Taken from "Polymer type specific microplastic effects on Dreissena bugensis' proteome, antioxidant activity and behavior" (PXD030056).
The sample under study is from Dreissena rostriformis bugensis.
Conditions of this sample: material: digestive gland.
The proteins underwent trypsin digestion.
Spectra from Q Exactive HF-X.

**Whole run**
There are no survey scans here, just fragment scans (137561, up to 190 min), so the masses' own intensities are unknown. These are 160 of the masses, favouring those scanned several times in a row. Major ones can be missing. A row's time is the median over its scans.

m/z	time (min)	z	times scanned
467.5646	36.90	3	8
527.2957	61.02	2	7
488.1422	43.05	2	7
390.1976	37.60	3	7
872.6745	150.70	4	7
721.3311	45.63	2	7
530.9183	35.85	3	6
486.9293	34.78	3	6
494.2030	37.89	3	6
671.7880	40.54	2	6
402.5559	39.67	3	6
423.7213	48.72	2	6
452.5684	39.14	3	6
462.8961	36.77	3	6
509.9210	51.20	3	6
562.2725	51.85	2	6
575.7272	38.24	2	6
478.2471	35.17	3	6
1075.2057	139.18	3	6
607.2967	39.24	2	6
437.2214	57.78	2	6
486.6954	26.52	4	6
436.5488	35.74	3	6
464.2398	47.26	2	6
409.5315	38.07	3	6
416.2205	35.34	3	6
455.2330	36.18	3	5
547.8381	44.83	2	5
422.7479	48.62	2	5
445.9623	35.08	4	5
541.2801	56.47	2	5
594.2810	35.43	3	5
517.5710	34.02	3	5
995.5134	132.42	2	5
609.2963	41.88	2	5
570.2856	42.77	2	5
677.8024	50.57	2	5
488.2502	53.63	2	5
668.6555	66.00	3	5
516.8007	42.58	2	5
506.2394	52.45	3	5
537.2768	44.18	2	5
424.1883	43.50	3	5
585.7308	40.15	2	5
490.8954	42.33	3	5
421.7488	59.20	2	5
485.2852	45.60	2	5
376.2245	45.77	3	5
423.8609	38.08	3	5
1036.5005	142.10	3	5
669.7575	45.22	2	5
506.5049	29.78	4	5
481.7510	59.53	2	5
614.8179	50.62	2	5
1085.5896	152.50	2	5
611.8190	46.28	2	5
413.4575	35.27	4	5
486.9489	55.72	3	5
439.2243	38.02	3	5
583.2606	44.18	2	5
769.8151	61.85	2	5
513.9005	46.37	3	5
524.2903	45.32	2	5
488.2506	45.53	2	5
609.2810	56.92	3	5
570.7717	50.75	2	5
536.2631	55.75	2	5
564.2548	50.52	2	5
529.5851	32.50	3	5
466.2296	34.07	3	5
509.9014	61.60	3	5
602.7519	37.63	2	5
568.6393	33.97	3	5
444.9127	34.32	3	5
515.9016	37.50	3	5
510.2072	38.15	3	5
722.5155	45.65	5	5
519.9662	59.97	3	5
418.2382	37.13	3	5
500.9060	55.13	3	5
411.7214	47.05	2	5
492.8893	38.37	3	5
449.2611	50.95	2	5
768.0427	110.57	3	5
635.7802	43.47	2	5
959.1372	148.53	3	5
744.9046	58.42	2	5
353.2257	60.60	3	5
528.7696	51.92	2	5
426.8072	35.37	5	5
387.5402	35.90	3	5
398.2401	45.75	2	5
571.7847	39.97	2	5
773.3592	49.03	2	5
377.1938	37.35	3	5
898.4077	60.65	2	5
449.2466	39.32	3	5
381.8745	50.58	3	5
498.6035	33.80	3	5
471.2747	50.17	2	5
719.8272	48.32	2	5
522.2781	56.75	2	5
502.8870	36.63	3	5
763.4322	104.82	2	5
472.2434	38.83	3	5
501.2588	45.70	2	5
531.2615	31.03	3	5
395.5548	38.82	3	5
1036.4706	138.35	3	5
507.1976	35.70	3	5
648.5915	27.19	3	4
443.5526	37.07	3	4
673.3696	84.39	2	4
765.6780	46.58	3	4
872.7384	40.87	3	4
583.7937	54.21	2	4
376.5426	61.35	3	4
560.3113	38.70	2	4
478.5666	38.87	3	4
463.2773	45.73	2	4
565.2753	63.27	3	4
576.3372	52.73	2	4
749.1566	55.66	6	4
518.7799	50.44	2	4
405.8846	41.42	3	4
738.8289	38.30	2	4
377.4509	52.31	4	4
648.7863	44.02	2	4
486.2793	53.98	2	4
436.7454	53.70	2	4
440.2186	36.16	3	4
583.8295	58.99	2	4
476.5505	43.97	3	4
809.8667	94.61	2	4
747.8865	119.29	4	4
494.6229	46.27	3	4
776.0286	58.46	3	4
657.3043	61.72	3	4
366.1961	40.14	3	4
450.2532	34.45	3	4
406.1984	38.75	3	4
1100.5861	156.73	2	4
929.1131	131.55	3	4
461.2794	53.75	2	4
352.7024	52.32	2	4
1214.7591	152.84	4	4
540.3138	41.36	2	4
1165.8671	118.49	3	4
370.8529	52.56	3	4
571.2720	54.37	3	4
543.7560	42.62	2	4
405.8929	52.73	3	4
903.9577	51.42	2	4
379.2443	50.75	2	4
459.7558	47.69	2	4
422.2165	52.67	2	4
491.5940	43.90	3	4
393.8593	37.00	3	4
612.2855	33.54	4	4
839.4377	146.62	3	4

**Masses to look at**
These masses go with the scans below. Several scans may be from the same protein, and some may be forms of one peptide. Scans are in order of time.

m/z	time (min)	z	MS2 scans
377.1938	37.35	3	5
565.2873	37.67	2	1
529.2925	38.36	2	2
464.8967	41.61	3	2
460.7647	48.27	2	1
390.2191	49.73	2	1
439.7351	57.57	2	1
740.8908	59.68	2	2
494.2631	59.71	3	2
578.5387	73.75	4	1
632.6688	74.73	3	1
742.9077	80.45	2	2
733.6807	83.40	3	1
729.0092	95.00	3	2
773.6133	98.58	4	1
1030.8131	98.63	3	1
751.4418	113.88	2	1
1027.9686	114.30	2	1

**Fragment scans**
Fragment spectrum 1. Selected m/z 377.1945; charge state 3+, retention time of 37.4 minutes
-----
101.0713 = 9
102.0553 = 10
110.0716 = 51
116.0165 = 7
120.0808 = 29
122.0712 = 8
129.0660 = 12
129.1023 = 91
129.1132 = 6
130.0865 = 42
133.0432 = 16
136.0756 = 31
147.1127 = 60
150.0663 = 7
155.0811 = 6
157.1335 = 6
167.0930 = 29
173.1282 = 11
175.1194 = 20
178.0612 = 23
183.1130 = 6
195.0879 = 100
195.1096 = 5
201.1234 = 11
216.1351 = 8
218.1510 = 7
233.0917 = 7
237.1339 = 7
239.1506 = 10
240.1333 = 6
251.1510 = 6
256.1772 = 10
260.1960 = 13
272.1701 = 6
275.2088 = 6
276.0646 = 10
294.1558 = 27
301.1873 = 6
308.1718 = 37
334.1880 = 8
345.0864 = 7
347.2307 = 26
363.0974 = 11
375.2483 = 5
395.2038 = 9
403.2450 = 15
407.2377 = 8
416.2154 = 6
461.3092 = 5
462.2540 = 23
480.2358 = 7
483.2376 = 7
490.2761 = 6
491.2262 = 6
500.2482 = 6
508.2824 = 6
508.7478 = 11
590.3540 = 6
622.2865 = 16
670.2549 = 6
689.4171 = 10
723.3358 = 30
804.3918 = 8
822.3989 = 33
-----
Match: LGHVTC[Carbamidomethyl]DSLK
Match confidence: 99%
Not ruled out: none
Ions assigned: Imm-H at 110.0716 | y1-H2O+ at 129.1023 | y1-NH3+ at 130.0865 | Imm-C(cam) at 133.0432 | y1+ at 147.1127 | y2+ at 260.1960 | GHV internal at 294.1558 | b3+ at 308.1718 | C[Carbamidomethyl]DS-H2O internal at 345.0864 | y3+ at 347.2307 | C[Carbamidomethyl]DS internal at 363.0974 | GHVT internal at 395.2038 | b4+ at 407.2377 | y4+ at 462.2540 | y8++ at 480.2358 | b9-H2O++ at 483.2376 | b5-H2O+ at 490.2761 | b5+ at 508.2824 | y9++ at 508.7478 | y5+ at 622.2865 | y6+ at 723.3358 | y7-H2O+ at 804.3918 | y7+ at 822.3989

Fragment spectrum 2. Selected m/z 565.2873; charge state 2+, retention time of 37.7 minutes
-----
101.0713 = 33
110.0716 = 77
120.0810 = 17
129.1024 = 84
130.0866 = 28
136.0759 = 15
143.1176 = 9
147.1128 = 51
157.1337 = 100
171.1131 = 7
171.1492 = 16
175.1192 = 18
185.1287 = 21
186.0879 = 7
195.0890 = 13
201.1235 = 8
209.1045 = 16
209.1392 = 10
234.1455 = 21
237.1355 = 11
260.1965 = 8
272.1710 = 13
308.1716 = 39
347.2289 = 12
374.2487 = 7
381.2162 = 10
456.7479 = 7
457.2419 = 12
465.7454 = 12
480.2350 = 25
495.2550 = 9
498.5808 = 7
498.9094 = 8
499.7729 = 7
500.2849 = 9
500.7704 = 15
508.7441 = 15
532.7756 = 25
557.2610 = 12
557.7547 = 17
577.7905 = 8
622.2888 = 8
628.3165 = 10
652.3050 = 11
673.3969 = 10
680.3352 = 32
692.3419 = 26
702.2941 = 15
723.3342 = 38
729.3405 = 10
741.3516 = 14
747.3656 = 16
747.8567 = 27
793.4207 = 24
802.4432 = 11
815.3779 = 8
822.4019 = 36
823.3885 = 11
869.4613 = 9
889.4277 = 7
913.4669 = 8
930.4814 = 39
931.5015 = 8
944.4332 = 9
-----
The same neutral mass as scan 1, in a different charge state and at about the same time. The peaks in common include that scan's y1+, y2+, y3+, y5+, y6+, y7+, y8++ and y9++.
Match: LGHVTC[Carbamidomethyl]DSLK
Match confidence: 99%
Not ruled out: none
Ions assigned: Imm-H at 110.0716 | y1-H2O+ at 129.1024 | y1-NH3+ at 130.0866 | a2+ at 143.1176 | y1+ at 147.1128 | b2+ at 171.1131 | y2+ at 260.1965 | b3+ at 308.1716 | y3+ at 347.2289 | y8++ at 480.2350 | y9++ at 508.7441 | y5+ at 622.2888 | y6+ at 723.3342 | y7+ at 822.4019

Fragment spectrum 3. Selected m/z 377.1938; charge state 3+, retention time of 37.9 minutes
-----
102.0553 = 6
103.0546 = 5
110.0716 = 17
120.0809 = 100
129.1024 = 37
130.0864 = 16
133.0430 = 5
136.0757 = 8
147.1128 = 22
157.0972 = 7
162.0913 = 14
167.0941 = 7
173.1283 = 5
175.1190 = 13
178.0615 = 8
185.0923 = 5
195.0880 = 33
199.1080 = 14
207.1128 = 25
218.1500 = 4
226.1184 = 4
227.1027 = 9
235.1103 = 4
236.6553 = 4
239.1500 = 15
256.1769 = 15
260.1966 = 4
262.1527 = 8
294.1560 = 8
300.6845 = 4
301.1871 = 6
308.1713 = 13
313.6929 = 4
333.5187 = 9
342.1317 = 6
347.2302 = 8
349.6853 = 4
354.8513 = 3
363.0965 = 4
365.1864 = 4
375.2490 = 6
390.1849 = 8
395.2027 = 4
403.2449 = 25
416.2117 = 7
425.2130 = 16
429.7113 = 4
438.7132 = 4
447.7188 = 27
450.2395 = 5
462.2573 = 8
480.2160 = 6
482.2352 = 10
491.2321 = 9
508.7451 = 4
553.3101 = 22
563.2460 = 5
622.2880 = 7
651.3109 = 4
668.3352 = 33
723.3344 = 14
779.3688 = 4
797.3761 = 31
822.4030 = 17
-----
Same neutral mass as scan 2, at another charge and at about the same time. The peaks in common include that scan's b3+, y1+, y2+, y3+, y5+, y6+, y7+ and y9++.
Match: LGHVTC[Carbamidomethyl]DSLK
Match confidence: 99%
Not ruled out: none
Ions assigned: Imm-H at 110.0716 | y1-H2O+ at 129.1024 | y1-NH3+ at 130.0864 | Imm-C(cam) at 133.0430 | y1+ at 147.1128 | y2+ at 260.1966 | b3+ at 308.1713 | y3+ at 347.2302 | y4+ at 462.2573 | y9++ at 508.7451 | y5+ at 622.2880 | y6+ at 723.3344 | y7+ at 822.4030

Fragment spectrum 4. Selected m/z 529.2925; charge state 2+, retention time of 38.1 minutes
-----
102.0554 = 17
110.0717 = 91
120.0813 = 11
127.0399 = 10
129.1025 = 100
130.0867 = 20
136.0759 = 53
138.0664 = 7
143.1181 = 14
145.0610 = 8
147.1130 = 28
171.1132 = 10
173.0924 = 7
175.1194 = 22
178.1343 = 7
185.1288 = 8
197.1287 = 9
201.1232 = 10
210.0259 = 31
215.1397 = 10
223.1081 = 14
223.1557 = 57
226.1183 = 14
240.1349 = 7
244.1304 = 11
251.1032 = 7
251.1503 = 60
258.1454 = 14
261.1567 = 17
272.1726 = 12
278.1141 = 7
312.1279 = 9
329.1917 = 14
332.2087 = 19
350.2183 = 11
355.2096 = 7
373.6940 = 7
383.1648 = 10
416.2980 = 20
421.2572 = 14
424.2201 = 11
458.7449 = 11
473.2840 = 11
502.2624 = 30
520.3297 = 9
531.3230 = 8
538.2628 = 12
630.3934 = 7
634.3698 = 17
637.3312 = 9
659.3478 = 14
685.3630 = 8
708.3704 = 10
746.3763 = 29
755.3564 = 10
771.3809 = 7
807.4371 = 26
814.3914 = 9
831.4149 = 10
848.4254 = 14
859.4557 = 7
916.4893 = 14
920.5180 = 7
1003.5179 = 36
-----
Match: HLVAVNYNK
Match confidence: 99%
Not ruled out: none
Ions assigned: Imm-H at 110.0717 | y1-H2O+ at 129.1025 | y1-NH3+ at 130.0867 | Imm-Y at 136.0759 | VA-CO internal at 143.1181 | y1+ at 147.1130 | VA internal at 171.1132 | a2+ at 223.1557 | y2-NH3+ at 244.1304 | b2+ at 251.1503 | y2+ at 261.1567 | NY internal at 278.1141 | b3-H2O+ at 332.2087 | b3+ at 350.2183 | b4+ at 421.2572 | y3+ at 424.2201 | b5+ at 520.3297 | y4+ at 538.2628 | b6+ at 634.3698 | y5+ at 637.3312 | y6+ at 708.3704 | y7+ at 807.4371 | y8+ at 920.5180

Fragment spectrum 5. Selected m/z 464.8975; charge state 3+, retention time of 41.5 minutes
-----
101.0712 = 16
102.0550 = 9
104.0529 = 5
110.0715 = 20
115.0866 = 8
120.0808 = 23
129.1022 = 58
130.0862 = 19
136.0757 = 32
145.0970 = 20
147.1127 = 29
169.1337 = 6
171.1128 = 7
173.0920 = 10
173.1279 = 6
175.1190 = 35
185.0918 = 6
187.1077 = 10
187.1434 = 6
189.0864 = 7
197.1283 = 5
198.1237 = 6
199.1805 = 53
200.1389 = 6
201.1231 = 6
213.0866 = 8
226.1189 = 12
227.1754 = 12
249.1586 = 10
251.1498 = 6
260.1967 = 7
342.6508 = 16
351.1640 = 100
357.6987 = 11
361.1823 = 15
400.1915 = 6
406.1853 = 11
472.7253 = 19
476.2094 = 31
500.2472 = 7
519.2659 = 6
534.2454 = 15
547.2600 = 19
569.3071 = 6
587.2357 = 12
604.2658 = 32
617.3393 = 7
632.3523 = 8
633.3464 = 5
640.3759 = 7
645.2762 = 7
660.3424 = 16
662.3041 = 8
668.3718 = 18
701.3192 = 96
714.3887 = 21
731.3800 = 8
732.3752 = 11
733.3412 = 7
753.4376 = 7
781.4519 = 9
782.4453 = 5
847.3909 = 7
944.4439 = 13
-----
Match: TAYLPDNEEGRK
Match confidence: 90%
Not ruled out: none
Ions assigned: Imm-E at 102.0550 | y1-H2O+ at 129.1022 | y1-NH3+ at 130.0862 | Imm-Y at 136.0757 | a2+ at 145.0970 | y1+ at 147.1127 | b2+ at 173.0920 | y8++ at 472.7253 | y7+ at 847.3909 | y8+ at 944.4439

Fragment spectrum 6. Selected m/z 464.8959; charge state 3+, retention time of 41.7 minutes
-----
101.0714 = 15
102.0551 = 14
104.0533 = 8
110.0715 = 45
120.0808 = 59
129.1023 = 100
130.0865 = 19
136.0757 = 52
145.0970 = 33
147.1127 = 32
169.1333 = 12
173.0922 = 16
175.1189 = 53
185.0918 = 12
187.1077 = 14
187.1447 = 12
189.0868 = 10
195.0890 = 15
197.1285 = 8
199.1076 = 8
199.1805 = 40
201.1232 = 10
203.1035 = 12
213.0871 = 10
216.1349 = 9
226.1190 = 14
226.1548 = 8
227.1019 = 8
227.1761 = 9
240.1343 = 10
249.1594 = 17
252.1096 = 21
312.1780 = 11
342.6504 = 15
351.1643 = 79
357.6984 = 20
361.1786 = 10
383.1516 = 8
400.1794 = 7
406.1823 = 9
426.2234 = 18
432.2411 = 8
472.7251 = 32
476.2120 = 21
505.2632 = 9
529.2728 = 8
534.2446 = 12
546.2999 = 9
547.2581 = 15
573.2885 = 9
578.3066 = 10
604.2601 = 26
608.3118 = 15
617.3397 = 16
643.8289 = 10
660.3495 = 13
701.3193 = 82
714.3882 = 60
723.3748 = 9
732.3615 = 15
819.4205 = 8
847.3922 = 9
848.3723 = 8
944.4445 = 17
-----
Same precursor as scan 5 and at about the same time. Shared peaks include scan 5's b2+, y1+, y7+, y8+ and y8++.
Match: TAYLPDNEEGRK
Match confidence: 99%
Not ruled out: none
Ions assigned: Imm-E at 102.0551 | y1-H2O+ at 129.1023 | y1-NH3+ at 130.0865 | Imm-Y at 136.0757 | a2+ at 145.0970 | y1+ at 147.1127 | b2+ at 173.0922 | y8++ at 472.7251 | y9++ at 529.2728 | y6+ at 732.3615 | y7+ at 847.3922 | y8+ at 944.4445

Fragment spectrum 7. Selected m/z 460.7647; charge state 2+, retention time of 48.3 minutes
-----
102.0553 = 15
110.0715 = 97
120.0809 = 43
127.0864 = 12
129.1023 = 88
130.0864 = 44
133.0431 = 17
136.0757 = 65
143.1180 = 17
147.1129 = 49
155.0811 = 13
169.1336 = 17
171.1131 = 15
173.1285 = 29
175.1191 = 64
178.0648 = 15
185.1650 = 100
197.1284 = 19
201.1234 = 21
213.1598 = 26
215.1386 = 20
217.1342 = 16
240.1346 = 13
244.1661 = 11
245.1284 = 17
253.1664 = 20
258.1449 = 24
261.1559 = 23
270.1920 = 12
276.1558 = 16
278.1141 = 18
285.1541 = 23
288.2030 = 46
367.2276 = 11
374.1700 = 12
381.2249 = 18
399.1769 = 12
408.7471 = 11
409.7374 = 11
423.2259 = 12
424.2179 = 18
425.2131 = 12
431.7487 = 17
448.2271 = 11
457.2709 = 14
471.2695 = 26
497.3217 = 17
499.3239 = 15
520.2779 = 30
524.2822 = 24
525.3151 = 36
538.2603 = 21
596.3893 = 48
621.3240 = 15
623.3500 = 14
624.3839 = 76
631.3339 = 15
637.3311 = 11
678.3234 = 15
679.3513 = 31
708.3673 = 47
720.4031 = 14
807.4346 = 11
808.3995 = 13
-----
Relative to scan 4, this peptide measures about 137.06 Da lighter. Recurring here: scan 4's y1+, y2+, y3+, y4+, y5+, y6+ and y7+. Shifted by that mass: that scan's b3+ to 213.1598 (b2+ here).
Match: LVAVNYNK
Match confidence: 99%
Not ruled out: none
Ions assigned: y1-H2O+ at 129.1023 | y1-NH3+ at 130.0864 | Imm-Y at 136.0757 | y1+ at 147.1129 | a2+ at 185.1650 | b2+ at 213.1598 | y2+ at 261.1559 | AVN internal at 285.1541 | y3+ at 424.2179 | y4+ at 538.2603 | y5+ at 637.3311 | y6+ at 708.3673 | y7+ at 807.4346

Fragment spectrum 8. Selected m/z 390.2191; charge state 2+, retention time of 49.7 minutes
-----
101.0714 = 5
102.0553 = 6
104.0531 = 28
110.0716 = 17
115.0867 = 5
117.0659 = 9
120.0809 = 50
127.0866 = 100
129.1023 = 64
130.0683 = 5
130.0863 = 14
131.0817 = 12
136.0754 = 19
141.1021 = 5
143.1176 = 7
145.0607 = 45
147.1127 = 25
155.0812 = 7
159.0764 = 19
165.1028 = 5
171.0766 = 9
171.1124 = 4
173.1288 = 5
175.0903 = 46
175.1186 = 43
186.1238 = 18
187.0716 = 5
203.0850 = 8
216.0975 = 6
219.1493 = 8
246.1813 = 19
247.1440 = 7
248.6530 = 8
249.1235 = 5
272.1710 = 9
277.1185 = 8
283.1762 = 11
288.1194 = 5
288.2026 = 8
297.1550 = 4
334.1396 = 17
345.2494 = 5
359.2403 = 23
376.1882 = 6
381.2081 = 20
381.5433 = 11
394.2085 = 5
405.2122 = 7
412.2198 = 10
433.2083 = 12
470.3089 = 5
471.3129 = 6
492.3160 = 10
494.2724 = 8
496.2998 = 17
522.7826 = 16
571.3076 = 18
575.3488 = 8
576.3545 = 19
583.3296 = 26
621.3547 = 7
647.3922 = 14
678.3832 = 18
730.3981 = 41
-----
Match: TGEFVVK
Match confidence: 99%
Not ruled out: none
Ions assigned: Imm-E at 102.0553 | Imm-F at 120.0809 | y1-H2O+ at 129.1023 | y1-NH3+ at 130.0863 | a2+ at 131.0817 | y1+ at 147.1127 | b2+ at 159.0764 | y2+ at 246.1813 | b3+ at 288.1194 | GEF internal at 334.1396 | y3+ at 345.2494 | EFV internal at 376.1882 | GEFV internal at 433.2083 | y4+ at 492.3160 | y5+ at 621.3547 | y6+ at 678.3832

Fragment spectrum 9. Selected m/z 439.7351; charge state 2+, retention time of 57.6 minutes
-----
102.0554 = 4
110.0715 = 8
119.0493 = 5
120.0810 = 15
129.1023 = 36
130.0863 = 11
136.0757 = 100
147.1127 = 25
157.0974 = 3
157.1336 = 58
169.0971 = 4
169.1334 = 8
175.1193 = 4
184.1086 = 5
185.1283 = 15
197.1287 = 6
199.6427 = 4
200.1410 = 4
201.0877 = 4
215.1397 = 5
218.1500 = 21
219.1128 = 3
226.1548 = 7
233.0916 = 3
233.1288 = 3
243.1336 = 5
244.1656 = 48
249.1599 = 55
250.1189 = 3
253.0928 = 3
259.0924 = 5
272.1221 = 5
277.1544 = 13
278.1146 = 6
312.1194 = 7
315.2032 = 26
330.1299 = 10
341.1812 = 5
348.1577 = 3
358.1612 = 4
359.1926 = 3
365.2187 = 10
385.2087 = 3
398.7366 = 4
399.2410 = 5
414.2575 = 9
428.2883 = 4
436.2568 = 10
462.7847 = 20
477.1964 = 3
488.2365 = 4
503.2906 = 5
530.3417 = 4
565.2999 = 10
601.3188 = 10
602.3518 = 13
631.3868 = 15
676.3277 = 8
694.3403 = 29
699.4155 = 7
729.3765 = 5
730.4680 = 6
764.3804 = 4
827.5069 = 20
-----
Match: ALEEAFAK
Match confidence: 98%
Not ruled out: none
Ions assigned: Imm-E at 102.0554 | Imm-F at 120.0810 | y1-H2O+ at 129.1023 | y1-NH3+ at 130.0863 | y1+ at 147.1127 | a2+ at 157.1336 | b2+ at 185.1283 | y2-H2O+ at 200.1410 | y2+ at 218.1500 | EEA-H2O internal at 312.1194 | EEA internal at 330.1299 | EAF internal at 348.1577 | y3+ at 365.2187 | y4+ at 436.2568 | EEAF internal at 477.1964 | y5+ at 565.2999 | y6-H2O+ at 676.3277 | y6+ at 694.3403
Apparently also in the isolation window: LYLEDPK (2+), giving y2+ at 244.1656 | b2+ at 277.1544 | y3+ at 359.1926 | y4+ at 488.2365 | y5+ at 601.3188 | y6+ at 764.3804

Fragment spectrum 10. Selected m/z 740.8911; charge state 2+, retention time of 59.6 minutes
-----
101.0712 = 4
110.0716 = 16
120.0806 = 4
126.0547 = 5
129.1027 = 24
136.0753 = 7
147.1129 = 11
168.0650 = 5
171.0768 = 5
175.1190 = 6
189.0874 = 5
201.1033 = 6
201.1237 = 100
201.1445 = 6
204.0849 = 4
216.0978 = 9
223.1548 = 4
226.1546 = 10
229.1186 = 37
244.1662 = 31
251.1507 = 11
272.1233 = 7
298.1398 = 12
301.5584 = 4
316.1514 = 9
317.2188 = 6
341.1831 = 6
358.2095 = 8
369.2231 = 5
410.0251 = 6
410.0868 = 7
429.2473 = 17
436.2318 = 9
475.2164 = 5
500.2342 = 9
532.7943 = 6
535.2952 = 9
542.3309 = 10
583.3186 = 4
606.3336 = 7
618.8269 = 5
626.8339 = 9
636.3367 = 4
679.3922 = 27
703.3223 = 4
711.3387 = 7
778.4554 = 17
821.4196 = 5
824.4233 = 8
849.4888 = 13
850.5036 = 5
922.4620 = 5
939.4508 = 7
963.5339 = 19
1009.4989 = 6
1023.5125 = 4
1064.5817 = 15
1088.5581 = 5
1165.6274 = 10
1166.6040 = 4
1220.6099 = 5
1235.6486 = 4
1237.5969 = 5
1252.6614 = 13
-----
Match: DISTTNAVHIANPK
Match confidence: 99%
Not ruled out: none
Ions assigned: Imm-H at 110.0716 | y1-H2O+ at 129.1027 | y1+ at 147.1129 | ST-H2O internal at 171.0768 | ST internal at 189.0874 | a2+ at 201.1237 | TN internal at 216.0978 | HI-CO internal at 223.1548 | y2-H2O+ at 226.1546 | b2+ at 229.1186 | y2+ at 244.1662 | HI internal at 251.1507 | b3-H2O+ at 298.1398 | b3+ at 316.1514 | y3-NH3+ at 341.1831 | y3+ at 358.2095 | y4+ at 429.2473 | HIAN internal at 436.2318 | b5-H2O+ at 500.2342 | y10++ at 532.7943 | y5+ at 542.3309 | y11++ at 583.3186 | y12++ at 626.8339 | y6+ at 679.3922 | b7+ at 703.3223 | y7+ at 778.4554 | y8+ at 849.4888 | b9+ at 939.4508 | y9+ at 963.5339 | y10+ at 1064.5817 | y11+ at 1165.6274 | b12-NH3+ at 1220.6099 | y12-NH3+ at 1235.6486 | b12+ at 1237.5969 | y12+ at 1252.6614

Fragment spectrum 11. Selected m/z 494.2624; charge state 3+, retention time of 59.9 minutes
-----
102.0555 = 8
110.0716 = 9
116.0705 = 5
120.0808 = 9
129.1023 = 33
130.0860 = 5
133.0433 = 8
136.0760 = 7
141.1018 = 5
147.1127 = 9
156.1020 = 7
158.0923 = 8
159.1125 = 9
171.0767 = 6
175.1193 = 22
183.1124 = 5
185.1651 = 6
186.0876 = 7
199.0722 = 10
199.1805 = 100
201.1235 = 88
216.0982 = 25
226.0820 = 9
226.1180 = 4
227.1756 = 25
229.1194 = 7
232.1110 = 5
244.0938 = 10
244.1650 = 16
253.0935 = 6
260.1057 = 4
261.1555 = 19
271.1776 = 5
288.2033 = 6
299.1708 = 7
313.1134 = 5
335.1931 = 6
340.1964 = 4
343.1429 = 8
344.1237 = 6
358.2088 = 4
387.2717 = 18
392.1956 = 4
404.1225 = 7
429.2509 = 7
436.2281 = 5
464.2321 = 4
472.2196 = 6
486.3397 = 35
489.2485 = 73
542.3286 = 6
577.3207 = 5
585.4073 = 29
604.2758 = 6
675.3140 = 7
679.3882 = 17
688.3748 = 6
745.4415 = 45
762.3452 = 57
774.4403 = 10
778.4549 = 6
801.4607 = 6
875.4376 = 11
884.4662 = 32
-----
Same neutral mass as scan 10, in a different charge state and at about the same time. Recurring here: that scan's b2+, y1+, y2+, y3+, y4+, y5+, y6+ and y7+.
Match: DISTTNAVHIANPK
Match confidence: 99%
Not ruled out: none
Ions assigned: Imm-H at 110.0716 | y1-H2O+ at 129.1023 | y1-NH3+ at 130.0860 | y1+ at 147.1127 | a2+ at 201.1235 | b2+ at 229.1194 | y2+ at 244.1650 | y6++ at 340.1964 | y3+ at 358.2088 | y4+ at 429.2509 | y5+ at 542.3286 | y6+ at 679.3882 | y7+ at 778.4549

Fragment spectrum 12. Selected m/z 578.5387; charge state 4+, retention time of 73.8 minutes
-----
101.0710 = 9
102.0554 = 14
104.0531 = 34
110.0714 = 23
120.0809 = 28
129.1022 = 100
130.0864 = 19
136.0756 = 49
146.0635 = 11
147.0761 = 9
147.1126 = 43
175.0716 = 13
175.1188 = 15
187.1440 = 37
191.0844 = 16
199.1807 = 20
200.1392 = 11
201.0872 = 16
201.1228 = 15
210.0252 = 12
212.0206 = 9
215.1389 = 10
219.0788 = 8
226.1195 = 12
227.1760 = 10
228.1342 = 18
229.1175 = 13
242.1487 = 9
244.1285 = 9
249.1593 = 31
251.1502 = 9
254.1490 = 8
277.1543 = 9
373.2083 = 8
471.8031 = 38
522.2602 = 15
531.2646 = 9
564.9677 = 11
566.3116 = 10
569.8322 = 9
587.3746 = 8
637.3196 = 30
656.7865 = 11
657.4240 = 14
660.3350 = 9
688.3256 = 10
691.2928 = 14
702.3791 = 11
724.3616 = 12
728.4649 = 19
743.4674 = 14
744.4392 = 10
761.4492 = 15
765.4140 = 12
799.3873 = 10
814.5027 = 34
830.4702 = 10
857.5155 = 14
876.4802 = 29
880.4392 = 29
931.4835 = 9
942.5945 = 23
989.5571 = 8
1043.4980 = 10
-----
Match: MSSSEEDSKIDLLDSSAQLKK
Match confidence: 90%
Not ruled out: none
Ions assigned: Imm-Q at 101.0710 | Imm-E at 102.0554 | Imm-M at 104.0531 | y1-H2O+ at 129.1022 | y1-NH3+ at 130.0864 | y1+ at 147.1126 | a2+ at 191.0844 | b2+ at 219.0788 | y7+ at 761.4492 | y8+ at 876.4802 | y9+ at 989.5571

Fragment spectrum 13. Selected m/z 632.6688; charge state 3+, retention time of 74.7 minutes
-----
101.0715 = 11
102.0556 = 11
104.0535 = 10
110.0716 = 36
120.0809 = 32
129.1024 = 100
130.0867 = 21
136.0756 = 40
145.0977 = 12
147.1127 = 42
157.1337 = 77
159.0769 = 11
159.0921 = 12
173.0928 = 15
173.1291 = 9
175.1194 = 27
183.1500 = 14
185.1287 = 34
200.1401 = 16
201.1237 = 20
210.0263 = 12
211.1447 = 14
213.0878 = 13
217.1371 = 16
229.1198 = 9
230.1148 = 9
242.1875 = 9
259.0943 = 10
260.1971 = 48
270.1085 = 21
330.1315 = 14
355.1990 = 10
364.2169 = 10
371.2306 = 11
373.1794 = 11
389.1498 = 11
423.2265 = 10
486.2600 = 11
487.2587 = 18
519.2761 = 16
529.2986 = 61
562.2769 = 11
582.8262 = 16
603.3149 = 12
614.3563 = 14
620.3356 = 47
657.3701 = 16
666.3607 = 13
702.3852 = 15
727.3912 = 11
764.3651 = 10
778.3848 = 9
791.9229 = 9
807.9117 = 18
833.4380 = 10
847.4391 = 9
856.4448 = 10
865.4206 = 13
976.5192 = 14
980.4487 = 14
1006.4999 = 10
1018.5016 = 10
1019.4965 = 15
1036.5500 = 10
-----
Match: ALEEAFAKQELHPGDLK
Match confidence: 99%
Not ruled out: none
Ions assigned: Imm-Q at 101.0715 | Imm-E at 102.0556 | Imm-H at 110.0716 | Imm-F at 120.0809 | y1-H2O+ at 129.1024 | y1-NH3+ at 130.0867 | y1+ at 147.1127 | a2+ at 157.1337 | b2+ at 185.1287 | y2-H2O+ at 242.1875 | y2+ at 260.1971 | PGD internal at 270.1085 | EEA internal at 330.1315 | y5+ at 529.2986 | y10++ at 582.8262 | y6+ at 666.3607 | y13++ at 727.3912 | y14++ at 791.9229 | y15-H2O++ at 847.4391 | y15++ at 856.4448 | y9-NH3+ at 1019.4965 | y9+ at 1036.5500

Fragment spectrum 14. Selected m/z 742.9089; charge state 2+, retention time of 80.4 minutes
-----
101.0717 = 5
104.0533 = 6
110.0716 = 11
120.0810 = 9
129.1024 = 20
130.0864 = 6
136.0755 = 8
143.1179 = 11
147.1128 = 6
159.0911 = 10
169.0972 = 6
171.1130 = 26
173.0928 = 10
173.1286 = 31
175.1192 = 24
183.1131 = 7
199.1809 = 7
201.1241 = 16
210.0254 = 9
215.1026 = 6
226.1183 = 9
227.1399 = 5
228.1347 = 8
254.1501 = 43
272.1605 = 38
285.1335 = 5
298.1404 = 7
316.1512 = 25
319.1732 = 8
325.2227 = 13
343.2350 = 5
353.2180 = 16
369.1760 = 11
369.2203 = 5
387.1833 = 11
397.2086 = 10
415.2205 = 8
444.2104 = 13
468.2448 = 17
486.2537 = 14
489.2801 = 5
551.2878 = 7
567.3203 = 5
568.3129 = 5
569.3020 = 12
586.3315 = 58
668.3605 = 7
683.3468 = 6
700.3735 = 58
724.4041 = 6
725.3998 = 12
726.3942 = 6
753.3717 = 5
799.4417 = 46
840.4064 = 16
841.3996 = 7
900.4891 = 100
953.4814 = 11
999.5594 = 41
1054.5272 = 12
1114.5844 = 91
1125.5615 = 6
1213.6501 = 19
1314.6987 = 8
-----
Match: VATVDVTVNPGLSGR
Match confidence: 99%
Not ruled out: none
Ions assigned: a2+ at 143.1179 | b2+ at 171.1130 | AT internal at 173.0928 | TV-CO internal at 173.1286 | y1+ at 175.1192 | TV-H2O internal at 183.1131 | TV internal at 201.1241 | VD internal at 215.1026 | b3-H2O+ at 254.1501 | b3+ at 272.1605 | TVD-H2O internal at 298.1404 | TVD internal at 316.1512 | y3+ at 319.1732 | b4-H2O+ at 353.2180 | TVDV internal at 415.2205 | b5-H2O+ at 468.2448 | b5+ at 486.2537 | y5+ at 489.2801 | y6-NH3+ at 569.3020 | y6+ at 586.3315 | b7-H2O+ at 668.3605 | y7-NH3+ at 683.3468 | y7+ at 700.3735 | y8+ at 799.4417 | y9+ at 900.4891 | y10+ at 999.5594 | y11+ at 1114.5844 | y12+ at 1213.6501 | y13+ at 1314.6987

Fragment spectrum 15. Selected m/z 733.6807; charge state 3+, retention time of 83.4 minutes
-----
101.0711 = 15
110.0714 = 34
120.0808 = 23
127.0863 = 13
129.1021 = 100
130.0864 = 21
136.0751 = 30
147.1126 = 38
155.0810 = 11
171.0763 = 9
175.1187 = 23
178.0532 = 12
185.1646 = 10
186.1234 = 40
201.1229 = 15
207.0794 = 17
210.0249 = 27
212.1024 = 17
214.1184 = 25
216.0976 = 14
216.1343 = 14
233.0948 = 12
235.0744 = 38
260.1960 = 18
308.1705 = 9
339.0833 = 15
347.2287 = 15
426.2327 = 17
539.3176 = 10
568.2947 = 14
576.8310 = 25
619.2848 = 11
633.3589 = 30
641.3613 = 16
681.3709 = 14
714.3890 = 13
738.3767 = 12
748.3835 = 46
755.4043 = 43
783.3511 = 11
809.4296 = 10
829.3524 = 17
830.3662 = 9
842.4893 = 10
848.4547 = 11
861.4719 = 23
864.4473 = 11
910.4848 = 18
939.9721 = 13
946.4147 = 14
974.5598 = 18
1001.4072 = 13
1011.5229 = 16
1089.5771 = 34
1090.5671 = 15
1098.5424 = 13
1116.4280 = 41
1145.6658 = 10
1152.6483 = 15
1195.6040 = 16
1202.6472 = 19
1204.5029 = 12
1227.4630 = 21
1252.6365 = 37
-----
Match: M[Oxidation]SSSEEDSKIDLLDSSAQLK
Match confidence: 90%
Not ruled out: none
Ions assigned: Imm-Q at 101.0711 | y1-H2O+ at 129.1021 | y1-NH3+ at 130.0864 | y1+ at 147.1126 | b2-CH4SO+ at 171.0763 | a2+ at 207.0794 | b2+ at 235.0744 | y2+ at 260.1960 | y6+ at 633.3589 | y7+ at 748.3835 | y8+ at 861.4719 | y9+ at 974.5598 | y10+ at 1089.5771 | y11+ at 1202.6472

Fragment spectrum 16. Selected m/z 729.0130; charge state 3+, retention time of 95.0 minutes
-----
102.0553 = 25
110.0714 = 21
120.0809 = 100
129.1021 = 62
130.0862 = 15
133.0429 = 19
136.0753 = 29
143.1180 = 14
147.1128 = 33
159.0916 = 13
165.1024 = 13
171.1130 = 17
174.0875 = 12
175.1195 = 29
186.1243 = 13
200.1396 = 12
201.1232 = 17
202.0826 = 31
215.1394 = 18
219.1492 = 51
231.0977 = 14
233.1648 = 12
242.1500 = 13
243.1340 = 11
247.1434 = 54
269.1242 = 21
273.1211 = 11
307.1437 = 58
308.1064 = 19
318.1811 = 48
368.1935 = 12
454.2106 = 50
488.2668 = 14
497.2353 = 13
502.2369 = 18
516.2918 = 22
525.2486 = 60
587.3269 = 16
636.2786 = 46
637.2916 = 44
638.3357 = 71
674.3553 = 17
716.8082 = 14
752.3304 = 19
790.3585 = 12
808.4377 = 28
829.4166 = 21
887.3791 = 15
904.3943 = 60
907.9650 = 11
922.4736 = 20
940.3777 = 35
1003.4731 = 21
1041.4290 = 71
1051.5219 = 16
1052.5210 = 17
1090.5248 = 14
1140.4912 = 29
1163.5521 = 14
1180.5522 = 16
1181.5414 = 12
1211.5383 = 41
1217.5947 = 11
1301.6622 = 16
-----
Match: KAFC[Carbamidomethyl]EPGNVEENGILAFC[Carbamidomethyl]K selected as M+2
Match confidence: 98%
Not ruled out: none
Ions assigned: Imm-E at 102.0553 | Imm-F at 120.0809 | y1-H2O+ at 129.1021 | y1-NH3+ at 130.0862 | Imm-C(cam) at 133.0429 | GI-CO internal at 143.1180 | y1+ at 147.1128 | b3-H2O++ at 165.1024 | GI internal at 171.1130 | b2+ at 200.1396 | PGN internal at 269.1242 | y2+ at 307.1437 | FC[Carbamidomethyl] internal at 308.1064 | PGNV internal at 368.1935 | y3+ at 454.2106 | PGNVE internal at 497.2353 | b9++ at 502.2369 | y4+ at 525.2486 | b5+ at 636.2786 | y5+ at 638.3357 | b13++ at 716.8082 | b7+ at 790.3585 | y7+ at 808.4377 | b8-NH3+ at 887.3791 | b8+ at 904.3943 | y8+ at 922.4736 | b9+ at 1003.4731 | y9+ at 1051.5219 | y9+ isotope at 1052.5210 | y10-NH3+ at 1163.5521 | y10+ at 1180.5522

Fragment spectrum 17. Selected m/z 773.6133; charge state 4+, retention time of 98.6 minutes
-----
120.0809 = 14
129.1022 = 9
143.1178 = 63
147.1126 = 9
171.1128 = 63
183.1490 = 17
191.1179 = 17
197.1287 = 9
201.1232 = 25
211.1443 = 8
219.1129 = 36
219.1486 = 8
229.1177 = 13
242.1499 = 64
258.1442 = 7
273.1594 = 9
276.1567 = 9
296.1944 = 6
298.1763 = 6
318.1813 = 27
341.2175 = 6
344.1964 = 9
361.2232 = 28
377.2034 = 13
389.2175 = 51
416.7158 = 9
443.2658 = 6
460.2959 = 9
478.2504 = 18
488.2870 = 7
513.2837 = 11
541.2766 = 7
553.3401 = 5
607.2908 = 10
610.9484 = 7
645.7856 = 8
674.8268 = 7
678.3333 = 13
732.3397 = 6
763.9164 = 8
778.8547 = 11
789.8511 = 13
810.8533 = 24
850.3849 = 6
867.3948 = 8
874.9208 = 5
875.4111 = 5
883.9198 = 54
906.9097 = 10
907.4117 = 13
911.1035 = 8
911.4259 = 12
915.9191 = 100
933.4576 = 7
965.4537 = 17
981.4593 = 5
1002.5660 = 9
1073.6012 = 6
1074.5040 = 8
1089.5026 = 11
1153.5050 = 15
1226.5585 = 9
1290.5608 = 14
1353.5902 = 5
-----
Match: DLMGPELDKDGDLIDDTQTADGDETVRR selected as M+1
Match confidence: 60%
Not ruled out: none
Ions assigned: a2+ at 201.1232 | b2+ at 229.1177 | y7++ at 416.7158 | y12++ at 674.8268 | y13++ at 732.3397 | y14++ at 789.8511 | b9-H2O+ at 981.4593 | b11-H2O+ at 1153.5050

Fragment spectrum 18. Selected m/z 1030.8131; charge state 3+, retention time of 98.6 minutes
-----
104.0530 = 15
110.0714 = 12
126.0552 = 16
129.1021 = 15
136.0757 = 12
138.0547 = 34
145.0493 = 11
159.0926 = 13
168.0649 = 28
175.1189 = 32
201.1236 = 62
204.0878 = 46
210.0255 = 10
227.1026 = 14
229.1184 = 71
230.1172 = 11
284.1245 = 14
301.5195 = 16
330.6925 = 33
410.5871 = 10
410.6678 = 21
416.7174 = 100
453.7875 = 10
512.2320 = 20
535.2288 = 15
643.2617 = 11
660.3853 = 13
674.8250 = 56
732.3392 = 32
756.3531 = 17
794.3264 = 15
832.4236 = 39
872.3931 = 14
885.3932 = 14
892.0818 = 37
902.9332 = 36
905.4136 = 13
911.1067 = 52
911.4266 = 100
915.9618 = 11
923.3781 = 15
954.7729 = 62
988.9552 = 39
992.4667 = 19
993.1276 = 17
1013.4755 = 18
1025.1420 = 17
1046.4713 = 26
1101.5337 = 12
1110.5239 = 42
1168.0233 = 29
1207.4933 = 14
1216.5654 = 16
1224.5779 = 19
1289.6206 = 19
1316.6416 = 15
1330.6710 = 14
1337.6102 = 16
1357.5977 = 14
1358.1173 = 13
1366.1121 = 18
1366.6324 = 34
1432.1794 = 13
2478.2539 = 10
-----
Match: DLMGPELDKDGDLIDDTQTADGDETVRR
Match confidence: 99%
Not ruled out: none
Ions assigned: Imm-M at 104.0530 | y1+ at 175.1189 | a2+ at 201.1236 | PE internal at 227.1026 | b2+ at 229.1184 | GPE internal at 284.1245 | y5++ at 330.6925 | y7++ at 416.7174 | y5+ at 660.3853 | y12++ at 674.8250 | y13++ at 732.3392 | b7+ at 756.3531 | y7+ at 832.4236 | y16++ at 902.9332 | y26+++ at 954.7729 | y18++ at 988.9552 | y27+++ at 992.4667 | precursor-NH3+++ at 1025.1420 | y19++ at 1046.4713 | y10-H2O+ at 1101.5337 | y20++ at 1110.5239 | y21++ at 1168.0233 | b23-NH3++ at 1207.4933 | y22++ at 1224.5779 | y24++ at 1337.6102 | y25++ at 1366.1121

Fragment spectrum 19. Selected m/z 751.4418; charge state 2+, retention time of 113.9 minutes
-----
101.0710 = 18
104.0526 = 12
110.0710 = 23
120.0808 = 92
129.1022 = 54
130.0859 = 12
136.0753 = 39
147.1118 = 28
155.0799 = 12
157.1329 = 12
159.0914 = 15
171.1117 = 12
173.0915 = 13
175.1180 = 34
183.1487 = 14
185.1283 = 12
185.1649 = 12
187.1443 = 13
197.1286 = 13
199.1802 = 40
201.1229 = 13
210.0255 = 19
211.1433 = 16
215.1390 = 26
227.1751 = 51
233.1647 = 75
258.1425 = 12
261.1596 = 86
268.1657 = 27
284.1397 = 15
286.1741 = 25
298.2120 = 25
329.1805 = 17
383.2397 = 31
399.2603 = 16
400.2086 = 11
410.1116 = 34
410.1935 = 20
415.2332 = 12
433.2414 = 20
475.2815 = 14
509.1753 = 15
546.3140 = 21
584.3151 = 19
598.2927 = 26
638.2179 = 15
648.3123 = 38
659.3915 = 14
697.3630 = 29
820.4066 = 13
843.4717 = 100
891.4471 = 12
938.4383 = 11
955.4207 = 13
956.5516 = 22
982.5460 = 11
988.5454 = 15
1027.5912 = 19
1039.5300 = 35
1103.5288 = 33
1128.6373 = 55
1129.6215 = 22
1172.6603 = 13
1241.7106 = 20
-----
Match: FLITALPSIYHVK
Match confidence: 99%
Not ruled out: none
Ions assigned: Imm-H at 110.0710 | Imm-F at 120.0808 | y1-H2O+ at 129.1022 | y1-NH3+ at 130.0859 | Imm-Y at 136.0753 | y1+ at 147.1118 | a2+ at 233.1647 | b2+ at 261.1596 | ITA-H2O internal at 268.1657 | ITA internal at 286.1741 | y3+ at 383.2397 | LITA internal at 399.2603 | y5+ at 659.3915 | PSIYHV internal at 697.3630 | y7+ at 843.4717 | y8+ at 956.5516 | y9+ at 1027.5912 | y10+ at 1128.6373 | y11+ at 1241.7106

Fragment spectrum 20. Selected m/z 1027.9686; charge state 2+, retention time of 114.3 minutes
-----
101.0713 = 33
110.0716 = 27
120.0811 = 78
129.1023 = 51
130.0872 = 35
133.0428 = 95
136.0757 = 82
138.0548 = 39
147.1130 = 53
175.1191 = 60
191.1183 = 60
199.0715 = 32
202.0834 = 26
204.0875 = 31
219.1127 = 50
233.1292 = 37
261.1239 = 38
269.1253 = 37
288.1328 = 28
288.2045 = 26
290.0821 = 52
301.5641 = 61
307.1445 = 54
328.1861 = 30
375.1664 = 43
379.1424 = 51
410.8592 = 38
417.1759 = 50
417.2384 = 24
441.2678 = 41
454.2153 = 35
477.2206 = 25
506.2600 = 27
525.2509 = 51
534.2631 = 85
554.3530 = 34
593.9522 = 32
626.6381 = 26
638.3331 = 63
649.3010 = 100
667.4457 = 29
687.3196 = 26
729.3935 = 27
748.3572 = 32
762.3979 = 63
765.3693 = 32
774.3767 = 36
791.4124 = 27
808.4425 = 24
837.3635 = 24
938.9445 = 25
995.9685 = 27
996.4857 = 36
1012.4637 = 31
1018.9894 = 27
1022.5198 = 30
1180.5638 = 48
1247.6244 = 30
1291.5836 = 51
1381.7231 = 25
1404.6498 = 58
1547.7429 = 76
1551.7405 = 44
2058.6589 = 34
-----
Match: AFC[Carbamidomethyl]EPGNVEENGILAFC[Carbamidomethyl]K
Match confidence: 99%
Not ruled out: none
Ions assigned: Imm-F at 120.0811 | y1-H2O+ at 129.1023 | y1-NH3+ at 130.0872 | Imm-C(cam) at 133.0428 | y1+ at 147.1130 | a2+ at 191.1183 | b2+ at 219.1127 | PGN internal at 269.1253 | y2+ at 307.1445 | b3+ at 379.1424 | y3+ at 454.2153 | y4+ at 525.2509 | y5+ at 638.3331 | y14-H2O++ at 765.3693 | y14++ at 774.3767 | y7-NH3+ at 791.4124 | y7+ at 808.4425 | y10+ at 1180.5638 | y14+ at 1547.7429

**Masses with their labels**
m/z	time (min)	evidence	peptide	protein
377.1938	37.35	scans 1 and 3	LGHVTC[Carbamidomethyl]DSLK	Tyrosine--tRNA ligase (A0A9D4CL67)
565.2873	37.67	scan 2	LGHVTC[Carbamidomethyl]DSLK	Tyrosine--tRNA ligase (A0A9D4CL67)
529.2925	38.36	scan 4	HLVAVNYNK	Phenylalanyl tRNA synthetase beta chain core domain-containing protein (A0A9D4H7U7)
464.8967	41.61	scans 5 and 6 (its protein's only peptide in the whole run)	TAYLPDNEEGRK	E3 ubiquitin-protein ligase (A0A9D4IZ00) (rests on one peptide)
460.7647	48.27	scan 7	LVAVNYNK	Phenylalanyl tRNA synthetase beta chain core domain-containing protein (A0A9D4H7U7)
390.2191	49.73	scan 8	TGEFVVK	Tyrosine--tRNA ligase (A0A9D4CL67)
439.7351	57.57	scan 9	ALEEAFAK	Tyrosine--tRNA ligase (A0A9D4CL67)
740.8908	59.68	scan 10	DISTTNAVHIANPK	Phenylalanyl tRNA synthetase beta chain core domain-containing protein (A0A9D4H7U7)
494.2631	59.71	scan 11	DISTTNAVHIANPK	Phenylalanyl tRNA synthetase beta chain core domain-containing protein (A0A9D4H7U7)
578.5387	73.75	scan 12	MSSSEEDSKIDLLDSSAQLKK	Tyrosine--tRNA ligase (A0A9D4CL67)
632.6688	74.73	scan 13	ALEEAFAKQELHPGDLK	Tyrosine--tRNA ligase (A0A9D4CL67)
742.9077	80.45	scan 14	VATVDVTVNPGLSGR	Thioredoxin domain-containing protein (A0A9D4BW16)
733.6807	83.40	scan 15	M[Oxidation]SSSEEDSKIDLLDSSAQLK	Tyrosine--tRNA ligase (A0A9D4CL67)
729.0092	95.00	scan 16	KAFC[Carbamidomethyl]EPGNVEENGILAFC[Carbamidomethyl]K selected as M+2	Tyrosine--tRNA ligase (A0A9D4CL67)
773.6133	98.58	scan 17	DLMGPELDKDGDLIDDTQTADGDETVRR selected as M+1 (uncertain)	Thioredoxin domain-containing protein (A0A9D4BW16), if the peptide is right
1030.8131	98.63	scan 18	DLMGPELDKDGDLIDDTQTADGDETVRR	Thioredoxin domain-containing protein (A0A9D4BW16)
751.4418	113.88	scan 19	FLITALPSIYHVK	Thioredoxin domain-containing protein (A0A9D4BW16)
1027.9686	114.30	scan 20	AFC[Carbamidomethyl]EPGNVEENGILAFC[Carbamidomethyl]K	Tyrosine--tRNA ligase (A0A9D4CL67)

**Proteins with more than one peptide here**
- Scans 1, 2, 3, 8, 9, 12, 13, 15, 16 and 20: 8 peptides of Tyrosine--tRNA ligase (DPMN_053315, A0A9D4CL67, Dreissena polymorpha). These scans cover residues 232-252, 256-274, 283-289, 305-321 and 523-532 of its 537 residues.
- Scans 4, 7, 10 and 11: 3 peptides of Phenylalanyl tRNA synthetase beta chain core domain-containing protein (DPMN_130578, A0A9D4H7U7, Dreissena polymorpha). These scans cover residues 31-44 and 97-105 of its 190 residues.
- Scans 14, 18 and 19: 3 peptides of Thioredoxin domain-containing protein (DPMN_071794, A0A9D4BW16, Dreissena polymorpha). These scans cover residues 76-103 and 213-240 of its 284 residues. Scan 17 may belong here too.